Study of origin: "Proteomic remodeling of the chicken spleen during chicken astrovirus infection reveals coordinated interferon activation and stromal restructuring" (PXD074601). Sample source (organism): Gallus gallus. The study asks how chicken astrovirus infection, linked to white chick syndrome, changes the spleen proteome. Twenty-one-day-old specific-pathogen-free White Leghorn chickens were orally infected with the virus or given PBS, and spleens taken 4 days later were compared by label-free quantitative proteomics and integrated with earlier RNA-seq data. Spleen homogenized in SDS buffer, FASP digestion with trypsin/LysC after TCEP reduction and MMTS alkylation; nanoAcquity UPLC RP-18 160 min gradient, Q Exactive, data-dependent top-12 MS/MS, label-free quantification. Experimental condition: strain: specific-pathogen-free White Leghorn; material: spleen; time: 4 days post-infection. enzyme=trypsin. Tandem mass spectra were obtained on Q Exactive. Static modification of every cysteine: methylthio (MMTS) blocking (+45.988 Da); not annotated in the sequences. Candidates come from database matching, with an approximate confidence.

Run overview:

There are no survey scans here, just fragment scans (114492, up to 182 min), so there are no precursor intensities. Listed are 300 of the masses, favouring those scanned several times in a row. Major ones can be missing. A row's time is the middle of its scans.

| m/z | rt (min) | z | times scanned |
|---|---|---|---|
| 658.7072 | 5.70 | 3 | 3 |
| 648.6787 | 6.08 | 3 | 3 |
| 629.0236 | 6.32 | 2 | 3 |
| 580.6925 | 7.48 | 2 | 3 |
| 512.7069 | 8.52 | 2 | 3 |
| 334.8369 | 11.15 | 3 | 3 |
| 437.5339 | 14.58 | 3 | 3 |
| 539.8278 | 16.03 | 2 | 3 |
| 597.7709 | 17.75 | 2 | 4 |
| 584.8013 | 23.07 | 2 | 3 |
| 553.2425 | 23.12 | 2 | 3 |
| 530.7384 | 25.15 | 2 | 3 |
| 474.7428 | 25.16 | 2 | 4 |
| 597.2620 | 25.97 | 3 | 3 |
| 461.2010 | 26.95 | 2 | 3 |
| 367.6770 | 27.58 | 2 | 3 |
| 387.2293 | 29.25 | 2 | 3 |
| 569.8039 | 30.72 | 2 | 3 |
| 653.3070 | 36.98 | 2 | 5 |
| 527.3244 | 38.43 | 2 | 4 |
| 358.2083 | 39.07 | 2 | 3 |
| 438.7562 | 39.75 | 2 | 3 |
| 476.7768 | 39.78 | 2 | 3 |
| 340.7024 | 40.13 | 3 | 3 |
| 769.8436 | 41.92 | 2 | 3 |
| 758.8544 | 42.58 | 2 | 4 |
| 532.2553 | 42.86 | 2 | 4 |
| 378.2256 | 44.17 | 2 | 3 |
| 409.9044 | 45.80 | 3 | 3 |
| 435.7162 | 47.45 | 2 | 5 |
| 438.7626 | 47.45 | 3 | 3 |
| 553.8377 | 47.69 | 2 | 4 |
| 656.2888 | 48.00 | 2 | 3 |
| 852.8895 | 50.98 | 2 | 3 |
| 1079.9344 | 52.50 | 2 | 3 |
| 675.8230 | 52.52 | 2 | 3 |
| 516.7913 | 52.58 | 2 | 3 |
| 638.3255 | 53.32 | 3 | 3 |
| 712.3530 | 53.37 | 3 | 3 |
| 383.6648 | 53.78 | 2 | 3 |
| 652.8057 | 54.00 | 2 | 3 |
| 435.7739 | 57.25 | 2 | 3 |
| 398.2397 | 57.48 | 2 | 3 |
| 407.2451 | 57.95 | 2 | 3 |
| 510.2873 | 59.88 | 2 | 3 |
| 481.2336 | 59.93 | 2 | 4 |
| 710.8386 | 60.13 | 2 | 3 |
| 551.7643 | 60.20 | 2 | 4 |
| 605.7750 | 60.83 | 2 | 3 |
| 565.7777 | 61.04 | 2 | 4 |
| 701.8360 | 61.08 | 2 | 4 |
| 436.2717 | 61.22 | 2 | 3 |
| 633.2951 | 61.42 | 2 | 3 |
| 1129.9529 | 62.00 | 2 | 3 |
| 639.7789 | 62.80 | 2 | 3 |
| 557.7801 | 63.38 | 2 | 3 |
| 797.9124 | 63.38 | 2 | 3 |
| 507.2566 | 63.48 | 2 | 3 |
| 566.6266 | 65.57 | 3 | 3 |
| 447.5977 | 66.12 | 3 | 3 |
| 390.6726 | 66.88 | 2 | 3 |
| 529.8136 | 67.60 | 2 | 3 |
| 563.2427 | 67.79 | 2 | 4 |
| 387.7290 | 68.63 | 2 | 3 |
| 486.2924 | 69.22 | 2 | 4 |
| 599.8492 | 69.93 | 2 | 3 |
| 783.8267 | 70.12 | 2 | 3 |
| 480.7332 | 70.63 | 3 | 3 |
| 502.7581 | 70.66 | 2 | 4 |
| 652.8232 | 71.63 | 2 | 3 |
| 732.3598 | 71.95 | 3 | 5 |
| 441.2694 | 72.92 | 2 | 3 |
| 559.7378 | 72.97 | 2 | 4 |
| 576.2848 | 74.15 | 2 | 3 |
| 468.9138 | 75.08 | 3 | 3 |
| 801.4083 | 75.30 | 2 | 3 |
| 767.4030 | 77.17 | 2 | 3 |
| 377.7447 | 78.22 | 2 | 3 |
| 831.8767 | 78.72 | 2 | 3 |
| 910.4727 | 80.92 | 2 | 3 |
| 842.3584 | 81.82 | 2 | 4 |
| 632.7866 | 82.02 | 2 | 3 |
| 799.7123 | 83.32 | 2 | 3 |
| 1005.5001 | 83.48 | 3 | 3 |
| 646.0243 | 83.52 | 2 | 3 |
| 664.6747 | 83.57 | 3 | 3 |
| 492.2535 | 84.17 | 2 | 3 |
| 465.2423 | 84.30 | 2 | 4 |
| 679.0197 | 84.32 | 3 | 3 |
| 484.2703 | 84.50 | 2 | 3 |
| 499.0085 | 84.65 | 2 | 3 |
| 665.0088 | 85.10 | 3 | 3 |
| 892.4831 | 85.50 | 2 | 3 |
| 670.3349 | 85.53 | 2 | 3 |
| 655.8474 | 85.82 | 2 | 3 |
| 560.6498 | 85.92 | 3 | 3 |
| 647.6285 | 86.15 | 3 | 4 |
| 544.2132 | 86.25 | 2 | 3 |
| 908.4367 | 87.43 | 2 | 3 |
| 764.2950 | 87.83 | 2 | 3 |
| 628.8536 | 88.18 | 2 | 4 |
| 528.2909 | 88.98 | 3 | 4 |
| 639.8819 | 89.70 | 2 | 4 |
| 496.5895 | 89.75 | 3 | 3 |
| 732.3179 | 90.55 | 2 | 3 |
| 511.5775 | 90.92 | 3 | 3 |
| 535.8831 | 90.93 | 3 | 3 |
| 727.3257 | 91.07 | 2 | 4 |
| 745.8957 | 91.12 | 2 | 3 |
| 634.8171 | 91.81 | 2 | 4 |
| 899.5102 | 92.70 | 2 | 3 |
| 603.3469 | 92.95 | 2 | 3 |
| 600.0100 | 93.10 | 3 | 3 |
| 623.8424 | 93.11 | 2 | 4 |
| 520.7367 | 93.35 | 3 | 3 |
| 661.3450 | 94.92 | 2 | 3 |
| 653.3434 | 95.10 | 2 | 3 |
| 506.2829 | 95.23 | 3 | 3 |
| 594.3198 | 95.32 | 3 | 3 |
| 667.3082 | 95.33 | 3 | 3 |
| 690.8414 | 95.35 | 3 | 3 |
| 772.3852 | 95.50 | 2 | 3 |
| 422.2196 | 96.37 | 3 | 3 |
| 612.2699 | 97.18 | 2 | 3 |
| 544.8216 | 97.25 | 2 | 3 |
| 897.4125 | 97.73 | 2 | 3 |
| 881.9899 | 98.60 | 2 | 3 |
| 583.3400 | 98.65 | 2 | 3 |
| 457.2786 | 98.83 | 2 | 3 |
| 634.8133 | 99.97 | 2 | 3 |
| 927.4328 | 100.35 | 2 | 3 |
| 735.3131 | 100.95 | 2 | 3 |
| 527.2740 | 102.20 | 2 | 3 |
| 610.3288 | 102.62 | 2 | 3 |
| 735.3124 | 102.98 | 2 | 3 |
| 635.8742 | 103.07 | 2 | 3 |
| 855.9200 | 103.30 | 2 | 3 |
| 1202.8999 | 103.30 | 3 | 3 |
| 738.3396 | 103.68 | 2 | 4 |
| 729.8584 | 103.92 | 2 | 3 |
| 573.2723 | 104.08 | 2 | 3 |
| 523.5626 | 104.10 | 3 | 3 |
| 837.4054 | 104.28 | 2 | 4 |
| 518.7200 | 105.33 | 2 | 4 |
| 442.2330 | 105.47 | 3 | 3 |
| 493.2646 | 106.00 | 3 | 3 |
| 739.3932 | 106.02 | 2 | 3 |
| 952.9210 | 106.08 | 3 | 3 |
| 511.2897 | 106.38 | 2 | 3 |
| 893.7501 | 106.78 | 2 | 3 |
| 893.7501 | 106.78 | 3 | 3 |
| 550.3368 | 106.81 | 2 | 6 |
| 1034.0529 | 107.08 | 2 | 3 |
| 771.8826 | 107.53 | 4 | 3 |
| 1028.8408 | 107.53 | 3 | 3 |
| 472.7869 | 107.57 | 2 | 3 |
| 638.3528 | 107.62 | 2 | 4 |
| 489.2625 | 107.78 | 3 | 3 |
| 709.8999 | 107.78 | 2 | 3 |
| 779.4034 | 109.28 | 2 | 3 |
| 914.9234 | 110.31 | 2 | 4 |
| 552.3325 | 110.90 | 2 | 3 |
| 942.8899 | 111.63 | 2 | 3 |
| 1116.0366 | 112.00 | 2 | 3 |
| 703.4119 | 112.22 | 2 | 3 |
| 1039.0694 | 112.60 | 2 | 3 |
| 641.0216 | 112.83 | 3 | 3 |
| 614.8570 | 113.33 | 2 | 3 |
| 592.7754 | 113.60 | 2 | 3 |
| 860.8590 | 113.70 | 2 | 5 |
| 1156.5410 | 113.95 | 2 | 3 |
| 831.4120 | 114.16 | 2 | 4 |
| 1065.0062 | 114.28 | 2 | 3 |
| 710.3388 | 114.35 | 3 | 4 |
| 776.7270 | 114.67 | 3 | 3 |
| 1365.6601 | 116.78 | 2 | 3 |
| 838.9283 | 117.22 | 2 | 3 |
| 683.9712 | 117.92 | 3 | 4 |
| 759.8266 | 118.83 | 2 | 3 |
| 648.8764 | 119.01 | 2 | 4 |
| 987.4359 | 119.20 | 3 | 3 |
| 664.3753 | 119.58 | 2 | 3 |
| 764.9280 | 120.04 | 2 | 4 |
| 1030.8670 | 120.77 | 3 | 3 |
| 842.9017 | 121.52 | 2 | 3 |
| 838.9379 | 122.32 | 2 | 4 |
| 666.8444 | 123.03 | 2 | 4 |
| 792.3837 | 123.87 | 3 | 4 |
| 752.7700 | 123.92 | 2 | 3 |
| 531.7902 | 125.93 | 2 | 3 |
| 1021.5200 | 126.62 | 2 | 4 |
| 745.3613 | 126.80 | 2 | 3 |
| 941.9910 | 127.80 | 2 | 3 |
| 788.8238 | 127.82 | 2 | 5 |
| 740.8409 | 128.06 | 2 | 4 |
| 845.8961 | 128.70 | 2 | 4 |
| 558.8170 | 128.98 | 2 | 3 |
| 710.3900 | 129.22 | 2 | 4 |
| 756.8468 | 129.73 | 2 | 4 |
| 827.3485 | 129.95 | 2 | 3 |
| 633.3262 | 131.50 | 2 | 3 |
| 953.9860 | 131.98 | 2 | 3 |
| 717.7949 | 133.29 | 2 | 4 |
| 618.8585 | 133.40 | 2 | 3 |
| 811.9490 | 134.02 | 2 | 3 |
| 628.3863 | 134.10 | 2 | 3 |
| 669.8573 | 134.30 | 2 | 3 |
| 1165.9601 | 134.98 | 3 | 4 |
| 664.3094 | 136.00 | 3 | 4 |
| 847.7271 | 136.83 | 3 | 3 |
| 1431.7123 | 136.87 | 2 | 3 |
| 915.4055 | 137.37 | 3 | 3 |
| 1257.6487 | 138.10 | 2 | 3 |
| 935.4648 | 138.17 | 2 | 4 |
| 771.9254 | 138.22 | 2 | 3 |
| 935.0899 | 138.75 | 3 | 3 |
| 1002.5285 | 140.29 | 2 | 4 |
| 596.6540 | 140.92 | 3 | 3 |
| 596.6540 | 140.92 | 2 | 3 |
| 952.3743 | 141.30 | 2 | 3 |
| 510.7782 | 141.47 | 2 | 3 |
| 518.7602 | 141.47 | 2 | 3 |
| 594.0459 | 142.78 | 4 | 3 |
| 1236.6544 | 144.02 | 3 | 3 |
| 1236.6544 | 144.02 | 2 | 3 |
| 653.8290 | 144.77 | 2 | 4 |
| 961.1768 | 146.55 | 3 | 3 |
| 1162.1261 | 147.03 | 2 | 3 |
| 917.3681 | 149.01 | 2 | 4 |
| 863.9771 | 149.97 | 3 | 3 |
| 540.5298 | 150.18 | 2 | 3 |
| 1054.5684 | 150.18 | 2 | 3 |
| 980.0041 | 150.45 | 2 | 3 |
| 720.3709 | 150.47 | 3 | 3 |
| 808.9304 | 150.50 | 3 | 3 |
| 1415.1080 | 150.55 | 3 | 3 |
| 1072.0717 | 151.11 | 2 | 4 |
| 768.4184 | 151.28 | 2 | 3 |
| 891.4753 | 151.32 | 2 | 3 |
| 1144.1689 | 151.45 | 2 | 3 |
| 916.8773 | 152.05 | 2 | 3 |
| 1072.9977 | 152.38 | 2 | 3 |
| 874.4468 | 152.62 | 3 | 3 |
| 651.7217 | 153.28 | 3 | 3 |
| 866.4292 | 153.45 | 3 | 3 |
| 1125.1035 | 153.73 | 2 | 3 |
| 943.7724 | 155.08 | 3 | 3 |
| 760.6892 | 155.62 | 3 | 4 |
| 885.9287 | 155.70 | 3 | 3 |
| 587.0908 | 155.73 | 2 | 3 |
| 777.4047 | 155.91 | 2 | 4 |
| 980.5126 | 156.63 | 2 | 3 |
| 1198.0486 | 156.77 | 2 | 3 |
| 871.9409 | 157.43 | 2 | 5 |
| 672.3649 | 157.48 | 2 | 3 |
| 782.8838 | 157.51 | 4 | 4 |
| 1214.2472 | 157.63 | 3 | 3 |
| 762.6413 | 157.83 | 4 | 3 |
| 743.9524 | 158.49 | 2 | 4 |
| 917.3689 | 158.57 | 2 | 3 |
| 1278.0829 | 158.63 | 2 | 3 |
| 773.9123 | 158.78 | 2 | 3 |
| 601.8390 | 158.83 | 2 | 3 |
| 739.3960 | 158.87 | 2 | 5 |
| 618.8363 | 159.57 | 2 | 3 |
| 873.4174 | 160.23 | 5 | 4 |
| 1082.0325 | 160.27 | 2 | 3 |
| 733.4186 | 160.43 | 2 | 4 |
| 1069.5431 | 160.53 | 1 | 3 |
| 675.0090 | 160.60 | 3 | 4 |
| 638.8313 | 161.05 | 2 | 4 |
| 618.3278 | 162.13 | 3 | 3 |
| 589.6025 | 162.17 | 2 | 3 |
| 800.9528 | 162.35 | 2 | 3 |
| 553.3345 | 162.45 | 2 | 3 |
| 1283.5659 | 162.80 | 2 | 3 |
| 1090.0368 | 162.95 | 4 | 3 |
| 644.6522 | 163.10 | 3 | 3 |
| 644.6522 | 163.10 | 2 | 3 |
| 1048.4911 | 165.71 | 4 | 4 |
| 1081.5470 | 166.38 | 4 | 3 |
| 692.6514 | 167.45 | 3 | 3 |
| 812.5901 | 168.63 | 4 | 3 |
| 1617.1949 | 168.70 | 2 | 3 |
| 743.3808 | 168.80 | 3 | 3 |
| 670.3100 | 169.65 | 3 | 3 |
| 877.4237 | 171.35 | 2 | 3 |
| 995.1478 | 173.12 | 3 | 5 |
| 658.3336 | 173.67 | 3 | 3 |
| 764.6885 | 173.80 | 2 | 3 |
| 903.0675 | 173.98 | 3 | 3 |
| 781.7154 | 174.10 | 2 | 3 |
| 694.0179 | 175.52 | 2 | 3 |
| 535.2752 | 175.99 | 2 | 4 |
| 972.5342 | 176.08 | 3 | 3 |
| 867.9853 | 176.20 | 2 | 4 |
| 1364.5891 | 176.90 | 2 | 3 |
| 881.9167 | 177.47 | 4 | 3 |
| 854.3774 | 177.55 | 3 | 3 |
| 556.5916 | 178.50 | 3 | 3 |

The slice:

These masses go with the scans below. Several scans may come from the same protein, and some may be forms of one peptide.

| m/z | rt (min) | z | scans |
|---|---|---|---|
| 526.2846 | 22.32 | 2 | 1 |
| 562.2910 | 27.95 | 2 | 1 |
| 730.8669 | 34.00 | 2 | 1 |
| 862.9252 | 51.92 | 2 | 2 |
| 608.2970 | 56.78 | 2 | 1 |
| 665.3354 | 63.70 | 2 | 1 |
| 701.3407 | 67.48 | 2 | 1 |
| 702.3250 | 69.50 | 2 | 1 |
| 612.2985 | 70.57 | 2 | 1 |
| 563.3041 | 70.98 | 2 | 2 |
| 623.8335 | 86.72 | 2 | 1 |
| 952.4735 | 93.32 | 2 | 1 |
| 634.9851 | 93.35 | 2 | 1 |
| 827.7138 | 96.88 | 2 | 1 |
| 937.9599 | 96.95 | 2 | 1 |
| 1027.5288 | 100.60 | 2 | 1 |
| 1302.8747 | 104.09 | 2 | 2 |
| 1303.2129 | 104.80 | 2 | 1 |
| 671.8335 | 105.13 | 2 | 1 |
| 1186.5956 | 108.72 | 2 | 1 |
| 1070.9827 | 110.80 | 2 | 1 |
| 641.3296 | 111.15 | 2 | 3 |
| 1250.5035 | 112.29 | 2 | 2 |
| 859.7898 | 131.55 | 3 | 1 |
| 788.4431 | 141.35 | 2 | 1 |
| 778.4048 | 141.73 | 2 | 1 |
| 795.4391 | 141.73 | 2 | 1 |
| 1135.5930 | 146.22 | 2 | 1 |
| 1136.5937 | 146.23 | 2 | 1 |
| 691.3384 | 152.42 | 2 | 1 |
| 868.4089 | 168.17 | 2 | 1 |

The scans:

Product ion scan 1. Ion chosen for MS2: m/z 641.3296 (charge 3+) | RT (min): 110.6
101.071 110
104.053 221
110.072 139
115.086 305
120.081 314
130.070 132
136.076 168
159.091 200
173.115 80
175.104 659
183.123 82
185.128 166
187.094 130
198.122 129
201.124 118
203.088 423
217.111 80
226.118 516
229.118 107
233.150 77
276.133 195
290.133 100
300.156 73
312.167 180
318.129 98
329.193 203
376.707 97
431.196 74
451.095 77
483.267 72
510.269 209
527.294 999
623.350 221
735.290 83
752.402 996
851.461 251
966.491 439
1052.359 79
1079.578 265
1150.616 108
Annotation: -
Proposed peptides: no confident match
Several fragments fit a peptide of similar m/z: MALDVEIATYR (2+, m/z 641.33): b4 at 431.196, y4 at 510.269, y5 at 623.350, y7 at 851.461, y8 at 966.491, y9 at 1079.578, y10 at 1150.616

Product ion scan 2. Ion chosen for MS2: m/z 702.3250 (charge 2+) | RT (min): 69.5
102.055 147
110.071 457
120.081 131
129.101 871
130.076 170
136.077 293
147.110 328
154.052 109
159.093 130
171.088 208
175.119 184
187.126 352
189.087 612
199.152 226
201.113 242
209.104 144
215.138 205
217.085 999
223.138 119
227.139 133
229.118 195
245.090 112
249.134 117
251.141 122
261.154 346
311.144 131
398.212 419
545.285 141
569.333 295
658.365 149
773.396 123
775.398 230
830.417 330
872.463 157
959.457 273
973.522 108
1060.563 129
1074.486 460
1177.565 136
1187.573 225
Annotation: y1 at 147.110, y3 at 261.154, y4 at 398.212, y5 at 545.285, y6 at 658.365, y7 at 773.396, y8 at 830.417, y9 at 959.457, y10 at 1074.486, y11 at 1187.573, b2 at 217.085, y1-H2O at 129.101, a2 at 189.087, LD internal at 229.118, imm(E) at 102.055, imm(H) at 110.071, imm(F) at 120.081
Proposed peptides:
* SELDEGDLFHGGK, probability 0.99
Protein: Procollagen-lysine,2-oxoglutarate 5-dioxygenase 1 (PLOD1, P24802)

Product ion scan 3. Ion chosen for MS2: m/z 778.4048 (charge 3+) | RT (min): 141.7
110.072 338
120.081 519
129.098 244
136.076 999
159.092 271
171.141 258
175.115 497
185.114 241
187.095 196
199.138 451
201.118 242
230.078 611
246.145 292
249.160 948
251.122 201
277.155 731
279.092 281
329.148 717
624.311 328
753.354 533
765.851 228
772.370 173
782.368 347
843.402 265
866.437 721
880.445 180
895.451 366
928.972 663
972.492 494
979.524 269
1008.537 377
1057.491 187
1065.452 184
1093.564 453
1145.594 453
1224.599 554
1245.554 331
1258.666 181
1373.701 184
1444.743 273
Annotation: y6 at 782.368, y7 at 895.451, y8 at 1008.537, y9 at 1145.594, y11 at 1373.701, y12 at 1444.743, y15^2 at 880.445, y16^2 at 928.972, y17^2 at 972.492, b2 at 277.155, a2 at 249.160, imm(H) at 110.072, imm(Y) at 136.076
Proposed peptides:
* YLISPSEVADLHLISYEVER, probability 0.99
Protein: RING-type E3 ubiquitin transferase (RNF213, A0A8V1ALH0)

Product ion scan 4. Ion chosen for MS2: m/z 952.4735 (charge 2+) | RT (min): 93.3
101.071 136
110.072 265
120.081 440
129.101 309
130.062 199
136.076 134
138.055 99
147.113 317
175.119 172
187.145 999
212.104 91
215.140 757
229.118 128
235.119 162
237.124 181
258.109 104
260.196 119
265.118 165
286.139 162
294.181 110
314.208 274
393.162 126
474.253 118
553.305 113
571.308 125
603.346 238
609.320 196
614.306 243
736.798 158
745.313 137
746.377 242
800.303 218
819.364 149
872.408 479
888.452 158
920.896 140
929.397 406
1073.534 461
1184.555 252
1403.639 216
Annotation: y1 at 147.113, y2 at 294.181, y5 at 609.320, y6 at 746.377, y8 at 888.452, y10 at 1073.534, b2 at 215.140, b3 at 314.208, b6 at 571.308, y1-H2O at 129.101, y11-NH3 at 1184.555, b6-H2O at 553.305, a2 at 187.145, DL internal at 229.118, ADA internal at 258.109, VAD internal at 286.139, imm(Q) at 101.071, imm(H) at 110.072, imm(F) at 120.081
Proposed peptides:
* TIVADAMQGQAAHSDLFK at M+1, probability 0.99
Protein: RING-type E3 ubiquitin transferase (RNF213, A0A8V1ALH0)

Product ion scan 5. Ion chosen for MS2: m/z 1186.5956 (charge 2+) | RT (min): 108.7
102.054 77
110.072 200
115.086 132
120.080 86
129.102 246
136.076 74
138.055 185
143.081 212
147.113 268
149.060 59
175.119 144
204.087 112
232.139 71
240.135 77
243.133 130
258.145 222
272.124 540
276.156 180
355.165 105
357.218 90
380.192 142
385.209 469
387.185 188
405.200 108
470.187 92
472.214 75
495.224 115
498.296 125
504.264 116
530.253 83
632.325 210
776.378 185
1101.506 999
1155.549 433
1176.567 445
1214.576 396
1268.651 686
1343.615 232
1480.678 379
Annotation: y1 at 147.113, y2 at 276.156, y3 at 405.200, y4 at 504.264, y5 at 632.325, y9 at 1101.506, y10 at 1214.576, y11 at 1343.615, y12 at 1480.678, b2 at 143.081, b3 at 272.124, b4 at 385.209, b5 at 498.296, b7 at 776.378, b10 at 1155.549, b11 at 1268.651, y1-H2O at 129.102, y2-H2O at 258.145, y3-H2O at 387.185, a2 at 115.086, precursor-NH3^2 at 1176.567, EL internal at 243.133, LHE internal at 380.192, PEQD internal at 470.187, DLHE internal at 495.224, imm(E) at 102.054, imm(H) at 110.072, imm(Y) at 136.076
Proposed peptides:
* AAELLYDLHELPEQDQVEEK at M+3, probability 0.90
Protein: RING-type E3 ubiquitin transferase (RNF213, A0A8V1ALH0)

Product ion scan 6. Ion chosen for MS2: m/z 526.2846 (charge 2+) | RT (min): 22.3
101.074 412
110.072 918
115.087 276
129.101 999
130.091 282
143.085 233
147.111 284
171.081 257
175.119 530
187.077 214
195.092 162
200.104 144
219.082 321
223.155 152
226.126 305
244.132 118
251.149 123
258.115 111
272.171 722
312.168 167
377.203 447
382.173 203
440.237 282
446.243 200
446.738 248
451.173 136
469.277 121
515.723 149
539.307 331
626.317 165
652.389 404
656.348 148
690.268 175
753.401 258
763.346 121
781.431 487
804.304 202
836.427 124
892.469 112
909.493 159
Annotation: y1 at 175.119, y3 at 440.237, y4 at 539.307, y5 at 652.389, y6 at 781.431, y7 at 909.493, y7-NH3 at 892.469, y7-H2O^2 at 446.243, y7-NH3^2 at 446.738, b4-H2O at 382.173, a2 at 115.087, imm(H) at 110.072
Proposed peptides:
* AAQELVQHR, probability 0.95
Protein: Laminin, beta 2 (laminin S) (LAMB2, A0A8V0ZKB2)

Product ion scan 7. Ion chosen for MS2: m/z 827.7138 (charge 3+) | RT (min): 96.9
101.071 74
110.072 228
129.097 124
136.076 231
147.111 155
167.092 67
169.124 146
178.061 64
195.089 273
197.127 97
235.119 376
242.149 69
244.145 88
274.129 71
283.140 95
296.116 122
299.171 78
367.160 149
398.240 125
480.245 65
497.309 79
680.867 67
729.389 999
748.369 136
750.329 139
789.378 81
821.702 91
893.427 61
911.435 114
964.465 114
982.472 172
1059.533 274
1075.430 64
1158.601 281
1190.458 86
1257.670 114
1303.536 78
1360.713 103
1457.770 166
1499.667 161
Annotation: -
Proposed peptides: unknown

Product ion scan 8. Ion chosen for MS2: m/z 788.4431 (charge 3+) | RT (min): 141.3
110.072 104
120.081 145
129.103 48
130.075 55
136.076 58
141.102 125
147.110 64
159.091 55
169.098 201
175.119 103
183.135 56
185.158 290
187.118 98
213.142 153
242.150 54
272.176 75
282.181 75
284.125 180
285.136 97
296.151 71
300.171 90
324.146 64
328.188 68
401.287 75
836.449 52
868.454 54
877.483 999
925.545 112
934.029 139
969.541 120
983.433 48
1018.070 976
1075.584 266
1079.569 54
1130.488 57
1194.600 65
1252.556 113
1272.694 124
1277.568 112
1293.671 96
Annotation: y1 at 175.119, y3 at 401.287, y8 at 925.545, y11 at 1272.694, y15^2 at 877.483, y16^2 at 934.029, y17^2 at 969.541, y18^2 at 1018.070, y19^2 at 1075.584, b3 at 328.188, PA-CO internal at 141.102, PA internal at 169.098, IQ internal at 242.150, PAI internal at 282.181, DPA internal at 284.125, imm(Y) at 136.076
Proposed peptides:
* VLDPAIPIRDPYSPAIQDLLR at M+1, probability 0.90
Protein: Laminin, beta 2 (laminin S) (LAMB2, A0A8V0ZKB2)

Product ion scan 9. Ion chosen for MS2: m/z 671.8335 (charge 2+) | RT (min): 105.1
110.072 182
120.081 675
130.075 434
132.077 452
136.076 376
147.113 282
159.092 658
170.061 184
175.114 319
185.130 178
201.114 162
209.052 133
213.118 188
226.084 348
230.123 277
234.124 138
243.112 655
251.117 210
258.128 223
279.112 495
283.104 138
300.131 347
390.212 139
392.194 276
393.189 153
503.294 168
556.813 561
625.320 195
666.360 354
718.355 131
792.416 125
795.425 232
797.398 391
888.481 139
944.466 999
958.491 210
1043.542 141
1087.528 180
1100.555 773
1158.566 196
Annotation: y3 at 390.212, y4 at 503.294, y5 at 666.360, y6 at 797.398, y7 at 944.466, y8 at 1043.542, y9 at 1100.555, b2 at 243.112, b3 at 300.131, b2-NH3 at 226.084, b3-NH3 at 283.104, imm(F) at 120.081, imm(Y) at 136.076
Proposed peptides:
* NQGVFMYLTNR, probability 0.99
Protein: Procollagen-lysine,2-oxoglutarate 5-dioxygenase 1 (PLOD1, P24802)

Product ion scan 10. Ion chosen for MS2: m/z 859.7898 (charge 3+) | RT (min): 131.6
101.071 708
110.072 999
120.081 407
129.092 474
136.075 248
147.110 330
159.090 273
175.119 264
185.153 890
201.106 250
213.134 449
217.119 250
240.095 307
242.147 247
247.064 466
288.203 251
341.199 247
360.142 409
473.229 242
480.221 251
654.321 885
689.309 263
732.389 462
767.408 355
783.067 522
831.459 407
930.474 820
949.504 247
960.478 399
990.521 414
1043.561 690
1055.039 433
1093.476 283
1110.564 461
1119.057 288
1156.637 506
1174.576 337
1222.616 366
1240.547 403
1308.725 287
Annotation: y1 at 147.110, y7 at 732.389, y8 at 831.459, y12 at 1308.725, y18^2 at 990.521, y19^2 at 1055.039, y20^2 at 1119.057, y20-NH3^2 at 1110.564, y21-NH3^2 at 1174.576, DNIH internal at 480.221, imm(Q) at 101.071, imm(H) at 110.072
Proposed peptides:
* VLQQETDIDNIHQLVVGATENIK, probability 0.90
Protein: Syntaxin-18 (STX18, A0A8V0Y2U5)

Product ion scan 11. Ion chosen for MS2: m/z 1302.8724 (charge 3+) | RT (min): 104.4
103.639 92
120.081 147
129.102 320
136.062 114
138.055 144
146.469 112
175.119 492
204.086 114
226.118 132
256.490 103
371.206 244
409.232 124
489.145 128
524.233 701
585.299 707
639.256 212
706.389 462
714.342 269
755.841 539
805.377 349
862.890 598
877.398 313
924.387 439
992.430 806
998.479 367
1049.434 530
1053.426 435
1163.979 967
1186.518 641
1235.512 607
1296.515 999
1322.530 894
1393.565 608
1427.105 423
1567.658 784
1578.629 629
Annotation: y1 at 175.119, y4 at 524.233, y5 at 639.256, y8 at 924.387, y9 at 1053.426, y12 at 1322.530, y13 at 1393.565, y15 at 1578.629, b3 at 371.206, b5 at 585.299, b6 at 714.342, b7 at 877.398, b8 at 992.430, b10 at 1235.512, b12^2 at 755.841, b13^2 at 805.377, b14^2 at 862.890, b17^2 at 1049.434, b20^2 at 1163.979, b2-NH3^2 at 120.081, precursor-NH3^3 at 1296.515, AGP internal at 226.118, DEED internal at 489.145
Proposed peptides:
* RVDVDEYDENKFVDEEDGGDGQAGPDEGEVDSCLR at M+2, probability 0.98
Protein: Actin-related protein 2/3 complex subunit 5 (ARPC5, Q5ZMV5)

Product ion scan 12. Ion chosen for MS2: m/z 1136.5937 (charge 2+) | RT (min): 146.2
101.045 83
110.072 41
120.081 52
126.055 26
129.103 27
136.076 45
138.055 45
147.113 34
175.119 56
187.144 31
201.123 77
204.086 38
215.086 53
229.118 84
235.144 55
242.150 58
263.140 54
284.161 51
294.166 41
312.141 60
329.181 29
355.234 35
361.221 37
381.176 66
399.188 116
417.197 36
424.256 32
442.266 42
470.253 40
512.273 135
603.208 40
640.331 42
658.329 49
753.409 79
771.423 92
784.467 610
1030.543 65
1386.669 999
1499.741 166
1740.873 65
Annotation: y1 at 175.119, y3 at 361.221, y7 at 784.467, y9 at 1030.543, y13 at 1386.669, y14 at 1499.741, y16 at 1740.873, b2 at 229.118, b4 at 417.197, b6 at 658.329, b7 at 771.423, b4-H2O at 399.188, b5-H2O at 512.273, b6-H2O at 640.331, b7-H2O at 753.409, a2 at 201.123, IQ internal at 242.150, SIQ internal at 329.181, IQL internal at 355.234, PNVL internal at 424.256, SIQL internal at 442.266, PSGDMD internal at 603.208
Proposed peptides:
* DLTSIQLLPSGDMDPNVLSVR at M+2, probability 0.99
Protein: RAB3 GTPase activating non-catalytic protein subunit 2 (RAB3GAP2, A0A8V0YUG4)

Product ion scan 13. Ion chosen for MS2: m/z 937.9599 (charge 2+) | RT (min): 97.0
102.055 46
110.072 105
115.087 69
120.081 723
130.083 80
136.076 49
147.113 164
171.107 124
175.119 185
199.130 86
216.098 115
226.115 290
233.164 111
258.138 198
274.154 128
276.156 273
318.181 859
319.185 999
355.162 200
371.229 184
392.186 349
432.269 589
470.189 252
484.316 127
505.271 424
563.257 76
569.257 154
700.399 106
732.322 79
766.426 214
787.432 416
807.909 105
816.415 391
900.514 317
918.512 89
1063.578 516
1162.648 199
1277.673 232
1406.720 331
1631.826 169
Annotation: y1 at 175.119, y6 at 700.399, y7 at 787.432, y8 at 900.514, y9 at 1063.578, y10 at 1162.648, y11 at 1277.673, y12 at 1406.720, y14 at 1631.826, y14^2 at 816.415, y14-NH3^2 at 807.909, a2 at 216.098, EPQ internal at 355.162, PQED internal at 470.189, PQEDV internal at 569.257, PQEDVY internal at 732.322, imm(E) at 102.055, imm(Y) at 136.076
Proposed peptides:
* NEPQEDVYISSELPVR, probability 0.99
Protein: Mitochondrial antiviral signaling protein (MAVS, A0A8V0YWE2)

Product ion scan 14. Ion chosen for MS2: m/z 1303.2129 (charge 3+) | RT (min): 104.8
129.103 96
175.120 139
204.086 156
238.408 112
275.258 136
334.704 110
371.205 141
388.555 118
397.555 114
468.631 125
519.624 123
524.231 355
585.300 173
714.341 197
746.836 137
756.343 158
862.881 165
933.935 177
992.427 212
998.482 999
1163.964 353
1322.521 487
Annotation: y1 at 175.120, y4 at 524.231, y12 at 1322.521, b3 at 371.205, b5 at 585.300, b6 at 714.341, b8 at 992.427, b14^2 at 862.881, b20^2 at 1163.964, b12-H2O^2 at 746.836
Proposed peptides:
* RVDVDEYDENKFVDEEDGGDGQAGPDEGEVDSCLR at M+3, probability 0.90
Protein: Actin-related protein 2/3 complex subunit 5 (ARPC5, Q5ZMV5)

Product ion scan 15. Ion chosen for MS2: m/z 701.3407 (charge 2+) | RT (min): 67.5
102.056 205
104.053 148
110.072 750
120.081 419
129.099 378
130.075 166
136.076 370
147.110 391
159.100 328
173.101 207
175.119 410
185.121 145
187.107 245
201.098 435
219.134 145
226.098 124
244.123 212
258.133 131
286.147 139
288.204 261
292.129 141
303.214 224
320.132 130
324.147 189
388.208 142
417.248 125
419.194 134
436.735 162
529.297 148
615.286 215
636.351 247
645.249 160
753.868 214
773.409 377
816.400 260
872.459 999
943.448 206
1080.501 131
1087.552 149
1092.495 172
Annotation: -
Proposed peptides: no peptide assigned

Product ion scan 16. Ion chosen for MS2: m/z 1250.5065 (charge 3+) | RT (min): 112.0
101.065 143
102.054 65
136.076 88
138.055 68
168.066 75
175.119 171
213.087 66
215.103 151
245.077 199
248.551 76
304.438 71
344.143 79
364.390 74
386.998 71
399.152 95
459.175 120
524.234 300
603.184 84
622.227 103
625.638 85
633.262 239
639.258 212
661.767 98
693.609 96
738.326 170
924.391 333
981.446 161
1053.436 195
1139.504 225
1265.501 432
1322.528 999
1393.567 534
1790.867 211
Annotation: y1 at 175.119, y4 at 524.234, y5 at 639.258, y6 at 738.326, y8 at 924.391, y9 at 1053.436, y11 at 1265.501, y11^2 at 633.262, y12 at 1322.528, y12^2 at 661.767, y13 at 1393.567, b2 at 215.103, y5-NH3 at 622.227, PD internal at 213.087, DE internal at 245.077, VDE internal at 344.143, GPDE internal at 399.152, DVDE internal at 459.175, imm(E) at 102.054, imm(Y) at 136.076
Proposed peptides:
* VDVDEYDENKFVDEEDGGDGQAGPDEGEVDSCLR at M+1, probability 0.85
Protein: Actin-related protein 2/3 complex subunit 5 (ARPC5, Q5ZMV5)

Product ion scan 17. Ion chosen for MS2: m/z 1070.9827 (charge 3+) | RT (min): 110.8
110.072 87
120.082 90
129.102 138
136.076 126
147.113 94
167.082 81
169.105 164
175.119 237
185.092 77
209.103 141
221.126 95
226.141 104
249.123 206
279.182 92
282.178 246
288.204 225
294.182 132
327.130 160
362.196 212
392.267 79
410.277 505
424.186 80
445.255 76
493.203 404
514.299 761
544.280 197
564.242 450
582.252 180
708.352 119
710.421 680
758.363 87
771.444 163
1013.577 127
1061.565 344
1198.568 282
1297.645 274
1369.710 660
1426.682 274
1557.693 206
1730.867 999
Annotation: -
Proposed peptides: unknown

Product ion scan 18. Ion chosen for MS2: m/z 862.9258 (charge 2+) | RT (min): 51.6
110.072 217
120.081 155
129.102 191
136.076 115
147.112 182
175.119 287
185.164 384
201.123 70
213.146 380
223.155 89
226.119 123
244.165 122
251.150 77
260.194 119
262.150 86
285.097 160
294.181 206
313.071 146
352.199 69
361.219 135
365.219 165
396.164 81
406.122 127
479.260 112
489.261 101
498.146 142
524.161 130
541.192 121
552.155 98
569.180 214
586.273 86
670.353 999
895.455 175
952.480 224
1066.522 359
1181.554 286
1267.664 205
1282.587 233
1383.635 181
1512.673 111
Annotation: y1 at 175.119, y3 at 361.219, y6 at 670.353, y8 at 895.455, y9 at 952.480, y11 at 1066.522, y12 at 1181.554, y13 at 1282.587, y14 at 1383.635, y15 at 1512.673, a2 at 185.164, PQ internal at 226.119
Proposed peptides:
* LVETTDGGGPQPPDSVR, probability 0.99
Protein: Mitochondrial antiviral signaling protein (MAVS, A0A8V0YWE2)

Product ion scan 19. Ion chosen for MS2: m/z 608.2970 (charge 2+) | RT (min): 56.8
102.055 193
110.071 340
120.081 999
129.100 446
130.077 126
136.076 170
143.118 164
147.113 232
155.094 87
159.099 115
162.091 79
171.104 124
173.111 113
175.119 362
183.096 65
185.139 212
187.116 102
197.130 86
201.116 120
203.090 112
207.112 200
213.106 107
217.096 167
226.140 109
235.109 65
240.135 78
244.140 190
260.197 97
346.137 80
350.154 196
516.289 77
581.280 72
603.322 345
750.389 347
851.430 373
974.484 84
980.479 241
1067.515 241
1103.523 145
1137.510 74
Annotation: y1 at 175.119, y4 at 516.289, y5 at 603.322, y6 at 750.389, y7 at 851.430, y8 at 980.479, y9 at 1067.515, b2 at 235.109, b2-H2O at 217.096, b3-H2O at 346.137, a2 at 207.112, imm(E) at 102.055, imm(F) at 120.081
Proposed peptides:
* FSETFSNVQR at M+1, probability 0.99
Protein: RING-type E3 ubiquitin transferase (RNF213, A0A8V1ALH0)

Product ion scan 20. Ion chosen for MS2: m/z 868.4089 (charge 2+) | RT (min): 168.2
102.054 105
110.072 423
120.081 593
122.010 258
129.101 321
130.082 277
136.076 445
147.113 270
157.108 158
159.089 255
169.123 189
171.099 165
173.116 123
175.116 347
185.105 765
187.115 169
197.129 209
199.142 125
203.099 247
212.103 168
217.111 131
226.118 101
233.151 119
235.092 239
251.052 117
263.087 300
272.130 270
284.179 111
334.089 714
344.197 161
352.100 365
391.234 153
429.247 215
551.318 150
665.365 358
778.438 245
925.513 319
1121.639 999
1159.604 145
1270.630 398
Annotation: y1 at 147.113, y5 at 551.318, y6 at 665.365, y7 at 778.438, y8 at 925.513, y10 at 1121.639, y11 at 1270.630, b2 at 203.099, b3 at 352.100, y1-H2O at 129.101, b3-H2O at 334.089, PV internal at 197.129, CL-CO internal at 235.092, TC internal at 251.052, CL internal at 263.087, PVF internal at 344.197, imm(F) at 120.081
Proposed peptides:
* TTCLCPVFINTGFVK at M+1, probability 0.99
Protein: Estradiol 17-beta-dehydrogenase 11 (HSD17B13, A0A8V0XK46)

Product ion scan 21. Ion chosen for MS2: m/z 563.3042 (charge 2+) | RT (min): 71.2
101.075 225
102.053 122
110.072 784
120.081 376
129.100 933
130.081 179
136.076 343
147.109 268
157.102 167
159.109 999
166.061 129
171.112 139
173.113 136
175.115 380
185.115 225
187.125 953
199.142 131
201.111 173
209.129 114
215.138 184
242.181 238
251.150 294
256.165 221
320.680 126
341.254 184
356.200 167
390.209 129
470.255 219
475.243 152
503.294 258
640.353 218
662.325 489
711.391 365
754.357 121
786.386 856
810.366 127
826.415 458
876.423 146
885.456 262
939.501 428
Annotation: y3 at 390.209, y4 at 503.294, y5 at 640.353, y5^2 at 320.680, b2 at 171.112, imm(H) at 110.072
Proposed peptides:
* GLDISHLSQR, probability 0.90
Protein: Nuclear pore complex protein Nup93 (RCJMB04_28g18, Q5F386)

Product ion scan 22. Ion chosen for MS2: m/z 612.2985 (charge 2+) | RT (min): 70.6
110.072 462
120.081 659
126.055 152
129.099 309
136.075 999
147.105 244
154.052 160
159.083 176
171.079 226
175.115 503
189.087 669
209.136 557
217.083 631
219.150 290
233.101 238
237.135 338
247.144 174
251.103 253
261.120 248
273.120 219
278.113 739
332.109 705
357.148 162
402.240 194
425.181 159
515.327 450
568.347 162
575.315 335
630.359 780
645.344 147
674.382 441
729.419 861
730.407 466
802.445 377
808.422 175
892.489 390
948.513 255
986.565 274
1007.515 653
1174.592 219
Annotation: y3 at 402.240, y4 at 515.327, y5 at 630.359, y6 at 729.419, y7 at 892.489, y8 at 1007.515, b2 at 217.083, b3 at 332.109, a2 at 189.087, imm(Y) at 136.075
Proposed peptides:
* SEDYVDIVQR, probability 0.99
Protein: Procollagen-lysine,2-oxoglutarate 5-dioxygenase 1 (PLOD1, P24802)

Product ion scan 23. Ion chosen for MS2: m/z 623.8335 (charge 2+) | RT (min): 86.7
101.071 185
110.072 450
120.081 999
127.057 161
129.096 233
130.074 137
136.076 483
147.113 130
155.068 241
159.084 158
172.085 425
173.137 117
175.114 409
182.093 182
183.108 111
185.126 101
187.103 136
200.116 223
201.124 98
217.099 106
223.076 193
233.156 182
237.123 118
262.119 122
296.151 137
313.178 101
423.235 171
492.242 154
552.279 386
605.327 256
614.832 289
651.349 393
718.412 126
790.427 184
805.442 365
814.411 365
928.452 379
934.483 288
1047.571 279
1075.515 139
Annotation: y4 at 492.242, y5 at 605.327, y6 at 718.412, y7 at 805.442, y8 at 934.483, y9 at 1047.571, b2-H2O at 182.093, a1 at 101.071, precursor-H2O^2 at 614.832
Proposed peptides:
* QALESILTSER, probability 0.99
Protein: RAB3 GTPase activating non-catalytic protein subunit 2 (RAB3GAP2, A0A8V0YUG4)
Another precursor seems to contribute: GNFNYVEFTR (2+, m/z 623.80): y3 at 423.235, y4 at 552.279, y5 at 651.349, y6 at 814.411, y7 at 928.452, y8 at 1075.515

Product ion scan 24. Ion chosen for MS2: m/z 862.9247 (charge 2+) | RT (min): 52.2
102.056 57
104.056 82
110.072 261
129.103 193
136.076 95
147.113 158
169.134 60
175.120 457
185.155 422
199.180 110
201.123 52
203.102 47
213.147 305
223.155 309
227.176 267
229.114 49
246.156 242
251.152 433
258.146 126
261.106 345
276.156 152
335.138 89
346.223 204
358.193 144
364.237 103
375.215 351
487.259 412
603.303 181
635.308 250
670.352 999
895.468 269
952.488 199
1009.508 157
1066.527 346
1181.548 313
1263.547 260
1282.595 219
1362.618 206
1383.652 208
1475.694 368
The same precursor as scan 18. Shared peaks include that scan's y1, y6, y8, y9, y11, y12, y13 and y14.
Annotation: y1 at 175.120, y6 at 670.352, y8 at 895.468, y9 at 952.488, y10 at 1009.508, y11 at 1066.527, y12 at 1181.548, y13 at 1282.595, y14 at 1383.652, imm(E) at 102.056
Proposed peptides:
* LVETTDGGGPQPPDSVR, probability 0.99
Protein: Mitochondrial antiviral signaling protein (MAVS, A0A8V0YWE2)
Another precursor seems to contribute: HLLVSNTGGDGEEIER (2+, m/z 863.43): b2 at 251.152, b3 at 364.237, y12 at 1263.547, y13 at 1362.618, y14 at 1475.694

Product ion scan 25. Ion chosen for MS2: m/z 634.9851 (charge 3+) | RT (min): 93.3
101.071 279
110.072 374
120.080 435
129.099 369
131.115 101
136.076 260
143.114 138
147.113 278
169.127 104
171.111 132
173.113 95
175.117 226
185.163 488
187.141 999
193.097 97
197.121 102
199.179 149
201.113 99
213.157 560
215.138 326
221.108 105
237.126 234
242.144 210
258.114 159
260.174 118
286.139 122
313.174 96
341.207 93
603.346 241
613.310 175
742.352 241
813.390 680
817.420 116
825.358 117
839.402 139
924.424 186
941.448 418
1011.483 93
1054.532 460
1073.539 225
Annotation: y1 at 147.113, y7 at 817.420, y10 at 1073.539, b2 at 215.138, b8-NH3 at 813.390, a2 at 187.141, VAD internal at 286.139, imm(Q) at 101.071, imm(H) at 110.072, imm(F) at 120.080
Proposed peptides:
* TIVADAMQGQAAHSDLFK, probability 0.60
Protein: RING-type E3 ubiquitin transferase (RNF213, A0A8V1ALH0), if the peptide is right

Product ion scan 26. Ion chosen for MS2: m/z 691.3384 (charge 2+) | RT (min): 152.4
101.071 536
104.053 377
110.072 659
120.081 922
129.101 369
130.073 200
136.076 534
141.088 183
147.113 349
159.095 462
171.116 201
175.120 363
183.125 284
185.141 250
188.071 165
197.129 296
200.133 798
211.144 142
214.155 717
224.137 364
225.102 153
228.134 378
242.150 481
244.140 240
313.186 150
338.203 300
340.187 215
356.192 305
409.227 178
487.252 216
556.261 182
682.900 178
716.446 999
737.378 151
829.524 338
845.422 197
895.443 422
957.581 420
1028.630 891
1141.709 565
Annotation: y1 at 147.113, y4 at 556.261, y7 at 895.443, b2 at 228.134, b3 at 356.192, y1-H2O at 129.101, imm(Q) at 101.071, imm(M) at 104.053, imm(F) at 120.081
Proposed peptides:
* NLQMPIEFICK, probability 0.99
Protein: RING-type E3 ubiquitin transferase (RNF213, A0A8V1ALH0)

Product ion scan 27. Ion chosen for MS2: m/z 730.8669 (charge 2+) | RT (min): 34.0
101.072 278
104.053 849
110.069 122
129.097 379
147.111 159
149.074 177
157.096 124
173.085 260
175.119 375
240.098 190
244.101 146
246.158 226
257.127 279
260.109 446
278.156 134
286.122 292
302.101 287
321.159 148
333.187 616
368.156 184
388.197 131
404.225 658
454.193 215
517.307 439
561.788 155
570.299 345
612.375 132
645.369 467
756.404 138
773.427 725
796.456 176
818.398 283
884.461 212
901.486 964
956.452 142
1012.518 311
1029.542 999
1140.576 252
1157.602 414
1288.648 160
Annotation: y1 at 175.119, y2 at 246.158, y3 at 333.187, y4 at 404.225, y5 at 517.307, y6 at 645.369, y7 at 773.427, y8 at 901.486, y9 at 1029.542, y10 at 1157.602, y11 at 1288.648, y7-NH3 at 756.404, y8-NH3 at 884.461, y9-NH3 at 1012.518, y10-NH3 at 1140.576, y10-H2O^2 at 570.299, b3-H2O at 286.122, imm(Q) at 101.072, imm(M) at 104.053
Proposed peptides:
* ATMQQQQQLASAR, probability 0.99
Protein: Chromatin target of PRMT1 (CHTOP, A0A8V1AKF9)

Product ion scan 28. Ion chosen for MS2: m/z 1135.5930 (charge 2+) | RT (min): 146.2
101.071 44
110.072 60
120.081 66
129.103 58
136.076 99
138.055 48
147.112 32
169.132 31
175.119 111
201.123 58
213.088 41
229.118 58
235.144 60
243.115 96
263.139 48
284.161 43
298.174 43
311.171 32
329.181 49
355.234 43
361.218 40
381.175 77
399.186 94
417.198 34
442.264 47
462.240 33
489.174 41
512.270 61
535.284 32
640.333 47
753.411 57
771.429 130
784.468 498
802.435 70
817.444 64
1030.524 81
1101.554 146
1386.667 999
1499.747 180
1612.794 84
Annotation: y1 at 175.119, y3 at 361.218, y7 at 784.468, y9 at 1030.524, y13 at 1386.667, y14 at 1499.747, b2 at 229.118, b4 at 417.198, b7 at 771.429, b4-H2O at 399.186, b5-H2O at 512.270, b6-H2O at 640.333, b7-H2O at 753.411, a2 at 201.123, DP internal at 213.088, LPS internal at 298.174, PNV internal at 311.171, SIQ internal at 329.181, IQL internal at 355.234, SIQL internal at 442.264, imm(Q) at 101.071
Proposed peptides:
* DLTSIQLLPSGDMDPNVLSVR, probability 0.90
Protein: RAB3 GTPase activating non-catalytic protein subunit 2 (RAB3GAP2, A0A8V0YUG4)

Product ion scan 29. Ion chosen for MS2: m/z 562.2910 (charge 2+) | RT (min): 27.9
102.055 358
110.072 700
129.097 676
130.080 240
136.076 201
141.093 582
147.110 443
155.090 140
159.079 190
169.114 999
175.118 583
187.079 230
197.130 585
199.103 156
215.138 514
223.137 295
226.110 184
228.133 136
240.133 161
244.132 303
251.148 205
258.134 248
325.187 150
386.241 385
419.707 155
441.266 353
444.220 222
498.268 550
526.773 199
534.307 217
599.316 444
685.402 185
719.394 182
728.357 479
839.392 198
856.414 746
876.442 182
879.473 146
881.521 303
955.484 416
Annotation: y1 at 175.118, y4 at 498.268, y5 at 599.316, y6 at 728.357, y7 at 856.414, y8 at 955.484, y9^2 at 526.773, y7-NH3 at 839.392, y7-H2O^2 at 419.707, PVQ internal at 325.187, imm(E) at 102.055
Proposed peptides:
* APVQETPPER, probability 0.99
Protein: Mitochondrial antiviral signaling protein (MAVS, A0A8V0YWE2)

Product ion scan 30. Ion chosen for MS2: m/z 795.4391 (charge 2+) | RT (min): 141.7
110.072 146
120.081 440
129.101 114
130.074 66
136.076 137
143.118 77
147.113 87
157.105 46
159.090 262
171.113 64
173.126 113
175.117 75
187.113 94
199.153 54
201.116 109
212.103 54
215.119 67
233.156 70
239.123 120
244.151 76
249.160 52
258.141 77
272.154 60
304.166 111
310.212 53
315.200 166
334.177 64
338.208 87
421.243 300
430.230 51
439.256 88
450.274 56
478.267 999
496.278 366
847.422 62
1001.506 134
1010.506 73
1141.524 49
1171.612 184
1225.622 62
Annotation: y1 at 147.113, y3 at 315.200, y4 at 430.230, y9 at 1001.506, y11 at 1171.612, b3 at 304.166, a2 at 129.101, imm(F) at 120.081, imm(W) at 159.090
Proposed peptides:
* VGFIGISNWALDPAK at M+2, probability 0.80
Protein: RING-type E3 ubiquitin transferase (RNF213, A0A8V1ALH0), if the peptide is right

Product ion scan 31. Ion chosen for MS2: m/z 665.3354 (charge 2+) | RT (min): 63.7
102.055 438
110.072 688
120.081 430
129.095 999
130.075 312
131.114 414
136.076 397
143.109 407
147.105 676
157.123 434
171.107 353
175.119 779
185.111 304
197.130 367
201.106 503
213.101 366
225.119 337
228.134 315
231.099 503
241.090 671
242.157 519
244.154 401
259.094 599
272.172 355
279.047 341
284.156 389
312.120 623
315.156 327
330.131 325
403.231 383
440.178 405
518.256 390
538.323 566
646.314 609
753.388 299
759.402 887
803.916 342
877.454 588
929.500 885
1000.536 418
Annotation: y4 at 403.231, y5 at 518.256, y6 at 646.314, y7 at 759.402, y9 at 929.500, y10 at 1000.536, b2 at 259.094, b3 at 330.131, b3-H2O at 312.120, b5-H2O at 440.178, a1 at 102.055, a2 at 231.099
Proposed peptides:
* EEAAGLLQDAQGK, probability 0.99
Protein: Laminin, beta 2 (laminin S) (LAMB2, A0A8V0ZKB2)

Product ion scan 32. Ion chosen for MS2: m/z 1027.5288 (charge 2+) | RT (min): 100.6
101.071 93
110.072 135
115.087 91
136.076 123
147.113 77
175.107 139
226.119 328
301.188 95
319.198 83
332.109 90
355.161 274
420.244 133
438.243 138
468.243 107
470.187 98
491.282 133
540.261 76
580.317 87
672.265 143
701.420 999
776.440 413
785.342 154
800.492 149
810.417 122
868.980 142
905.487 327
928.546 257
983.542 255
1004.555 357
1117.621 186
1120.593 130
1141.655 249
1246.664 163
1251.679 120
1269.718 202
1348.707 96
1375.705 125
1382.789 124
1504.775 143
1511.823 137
Annotation: y1 at 147.113, y3 at 319.198, y4 at 420.244, y5 at 491.282, y7 at 701.420, y8 at 800.492, y9 at 928.546, y11 at 1141.655, y12 at 1269.718, y13 at 1382.789, y16^2 at 868.980, b6 at 672.265, b7 at 785.342, y3-H2O at 301.188, PQ internal at 226.119, PQE internal at 355.161, PQEL internal at 468.243, DPQE internal at 470.187, imm(Q) at 101.071
Proposed peptides:
* AMDPQELQNVQVPIATTAK, probability 0.99
Protein: RAB3 GTPase activating non-catalytic protein subunit 2 (RAB3GAP2, A0A8V0YUG4)
Another precursor seems to contribute: DTSEDMEELVEPVAAHGPK (2+, m/z 1027.48): y4 at 438.243, y6 at 580.317, y8 at 776.440, y9 at 905.487, y10 at 1004.555

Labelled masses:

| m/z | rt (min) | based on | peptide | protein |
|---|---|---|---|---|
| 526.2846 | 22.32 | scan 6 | AAQELVQHR | LAMB2 |
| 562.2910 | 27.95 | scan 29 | APVQETPPER | MAVS |
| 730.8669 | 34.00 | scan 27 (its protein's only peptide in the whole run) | ATMQQQQQLASAR | CHTOP (rests on one peptide) |
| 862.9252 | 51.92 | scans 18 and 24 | LVETTDGGGPQPPDSVR | MAVS |
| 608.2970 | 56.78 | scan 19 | FSETFSNVQR at M+1 | RNF213 |
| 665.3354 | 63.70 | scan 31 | EEAAGLLQDAQGK | LAMB2 |
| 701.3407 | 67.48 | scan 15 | unknown | - |
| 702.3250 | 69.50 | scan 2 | SELDEGDLFHGGK | PLOD1 |
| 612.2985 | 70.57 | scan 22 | SEDYVDIVQR | PLOD1 |
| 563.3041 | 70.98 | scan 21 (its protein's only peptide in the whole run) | GLDISHLSQR | Nuclear pore complex protein Nup93 (Q5F386) (rests on one peptide) |
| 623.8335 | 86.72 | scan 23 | QALESILTSER | RAB3GAP2 |
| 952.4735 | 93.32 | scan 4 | TIVADAMQGQAAHSDLFK at M+1 | RNF213 |
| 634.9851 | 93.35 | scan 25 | TIVADAMQGQAAHSDLFK (uncertain) | RNF213, if the peptide is right |
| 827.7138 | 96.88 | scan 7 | unknown | - |
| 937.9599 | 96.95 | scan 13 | NEPQEDVYISSELPVR | MAVS |
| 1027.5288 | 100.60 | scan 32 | AMDPQELQNVQVPIATTAK | RAB3GAP2 |
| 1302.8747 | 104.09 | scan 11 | RVDVDEYDENKFVDEEDGGDGQAGPDEGEVDSCLR at M+2 | ARPC5 |
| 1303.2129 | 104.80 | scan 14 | RVDVDEYDENKFVDEEDGGDGQAGPDEGEVDSCLR at M+3 | ARPC5 |
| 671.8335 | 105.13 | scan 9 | NQGVFMYLTNR | PLOD1 |
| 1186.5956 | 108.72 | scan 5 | AAELLYDLHELPEQDQVEEK at M+3 | RNF213 |
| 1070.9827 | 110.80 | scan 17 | unknown | - |
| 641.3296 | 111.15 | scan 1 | unknown | - |
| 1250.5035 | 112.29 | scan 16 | VDVDEYDENKFVDEEDGGDGQAGPDEGEVDSCLR at M+1 | ARPC5 |
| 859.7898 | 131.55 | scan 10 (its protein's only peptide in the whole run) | VLQQETDIDNIHQLVVGATENIK | STX18 (rests on one peptide) |
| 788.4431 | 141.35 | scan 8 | VLDPAIPIRDPYSPAIQDLLR at M+1 | LAMB2 |
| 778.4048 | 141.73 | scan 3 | YLISPSEVADLHLISYEVER | RNF213 |
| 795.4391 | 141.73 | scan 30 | VGFIGISNWALDPAK at M+2 (uncertain) | RNF213, if the peptide is right |
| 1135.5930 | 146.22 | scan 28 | DLTSIQLLPSGDMDPNVLSVR | RAB3GAP2 |
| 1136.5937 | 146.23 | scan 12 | DLTSIQLLPSGDMDPNVLSVR at M+2 | RAB3GAP2 |
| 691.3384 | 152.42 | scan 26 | NLQMPIEFICK | RNF213 |
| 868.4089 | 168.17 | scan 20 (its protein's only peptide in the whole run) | TTCLCPVFINTGFVK at M+1 | HSD17B13 (rests on one peptide) |

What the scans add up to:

- Scans 2, 9 and 22: 3 peptides of Procollagen-lysine,2-oxoglutarate 5-dioxygenase 1 (PLOD1, P24802). These scans cover residues 434-443, 467-479 and 492-502 of its 730 residues.
- Scans 3, 4, 5, 19 and 26: 5 peptides of RING-type E3 ubiquitin transferase (RNF213, A0A8V1ALH0). These scans cover residues 1667-1676, 2828-2845, 3903-3913, 4252-4271 and 4923-4942 of its 5223 residues. Scans 25 and 30 may belong here too.
- Scans 6, 8 and 31: 3 peptides of Laminin, beta 2 (laminin S) (LAMB2, A0A8V0ZKB2). These scans cover residues 221-241, 1706-1714 and 1730-1742 of its 1792 residues.
- Scans 11, 14 and 16: 2 peptides of Actin-related protein 2/3 complex subunit 5 (ARPC5, Q5ZMV5). These scans cover residues 13-47 of its 151 residues.
- Scans 12, 23, 28 and 32: 3 peptides of RAB3 GTPase activating non-catalytic protein subunit 2 (RAB3GAP2, A0A8V0YUG4). These scans cover residues 618-628, 1214-1234 and 1360-1378 of its 1409 residues.
- Scans 13, 18, 24 and 29: 3 peptides of Mitochondrial antiviral signaling protein (MAVS, A0A8V0YWE2). These scans cover residues 178-187 and 288-320 of its 641 residues.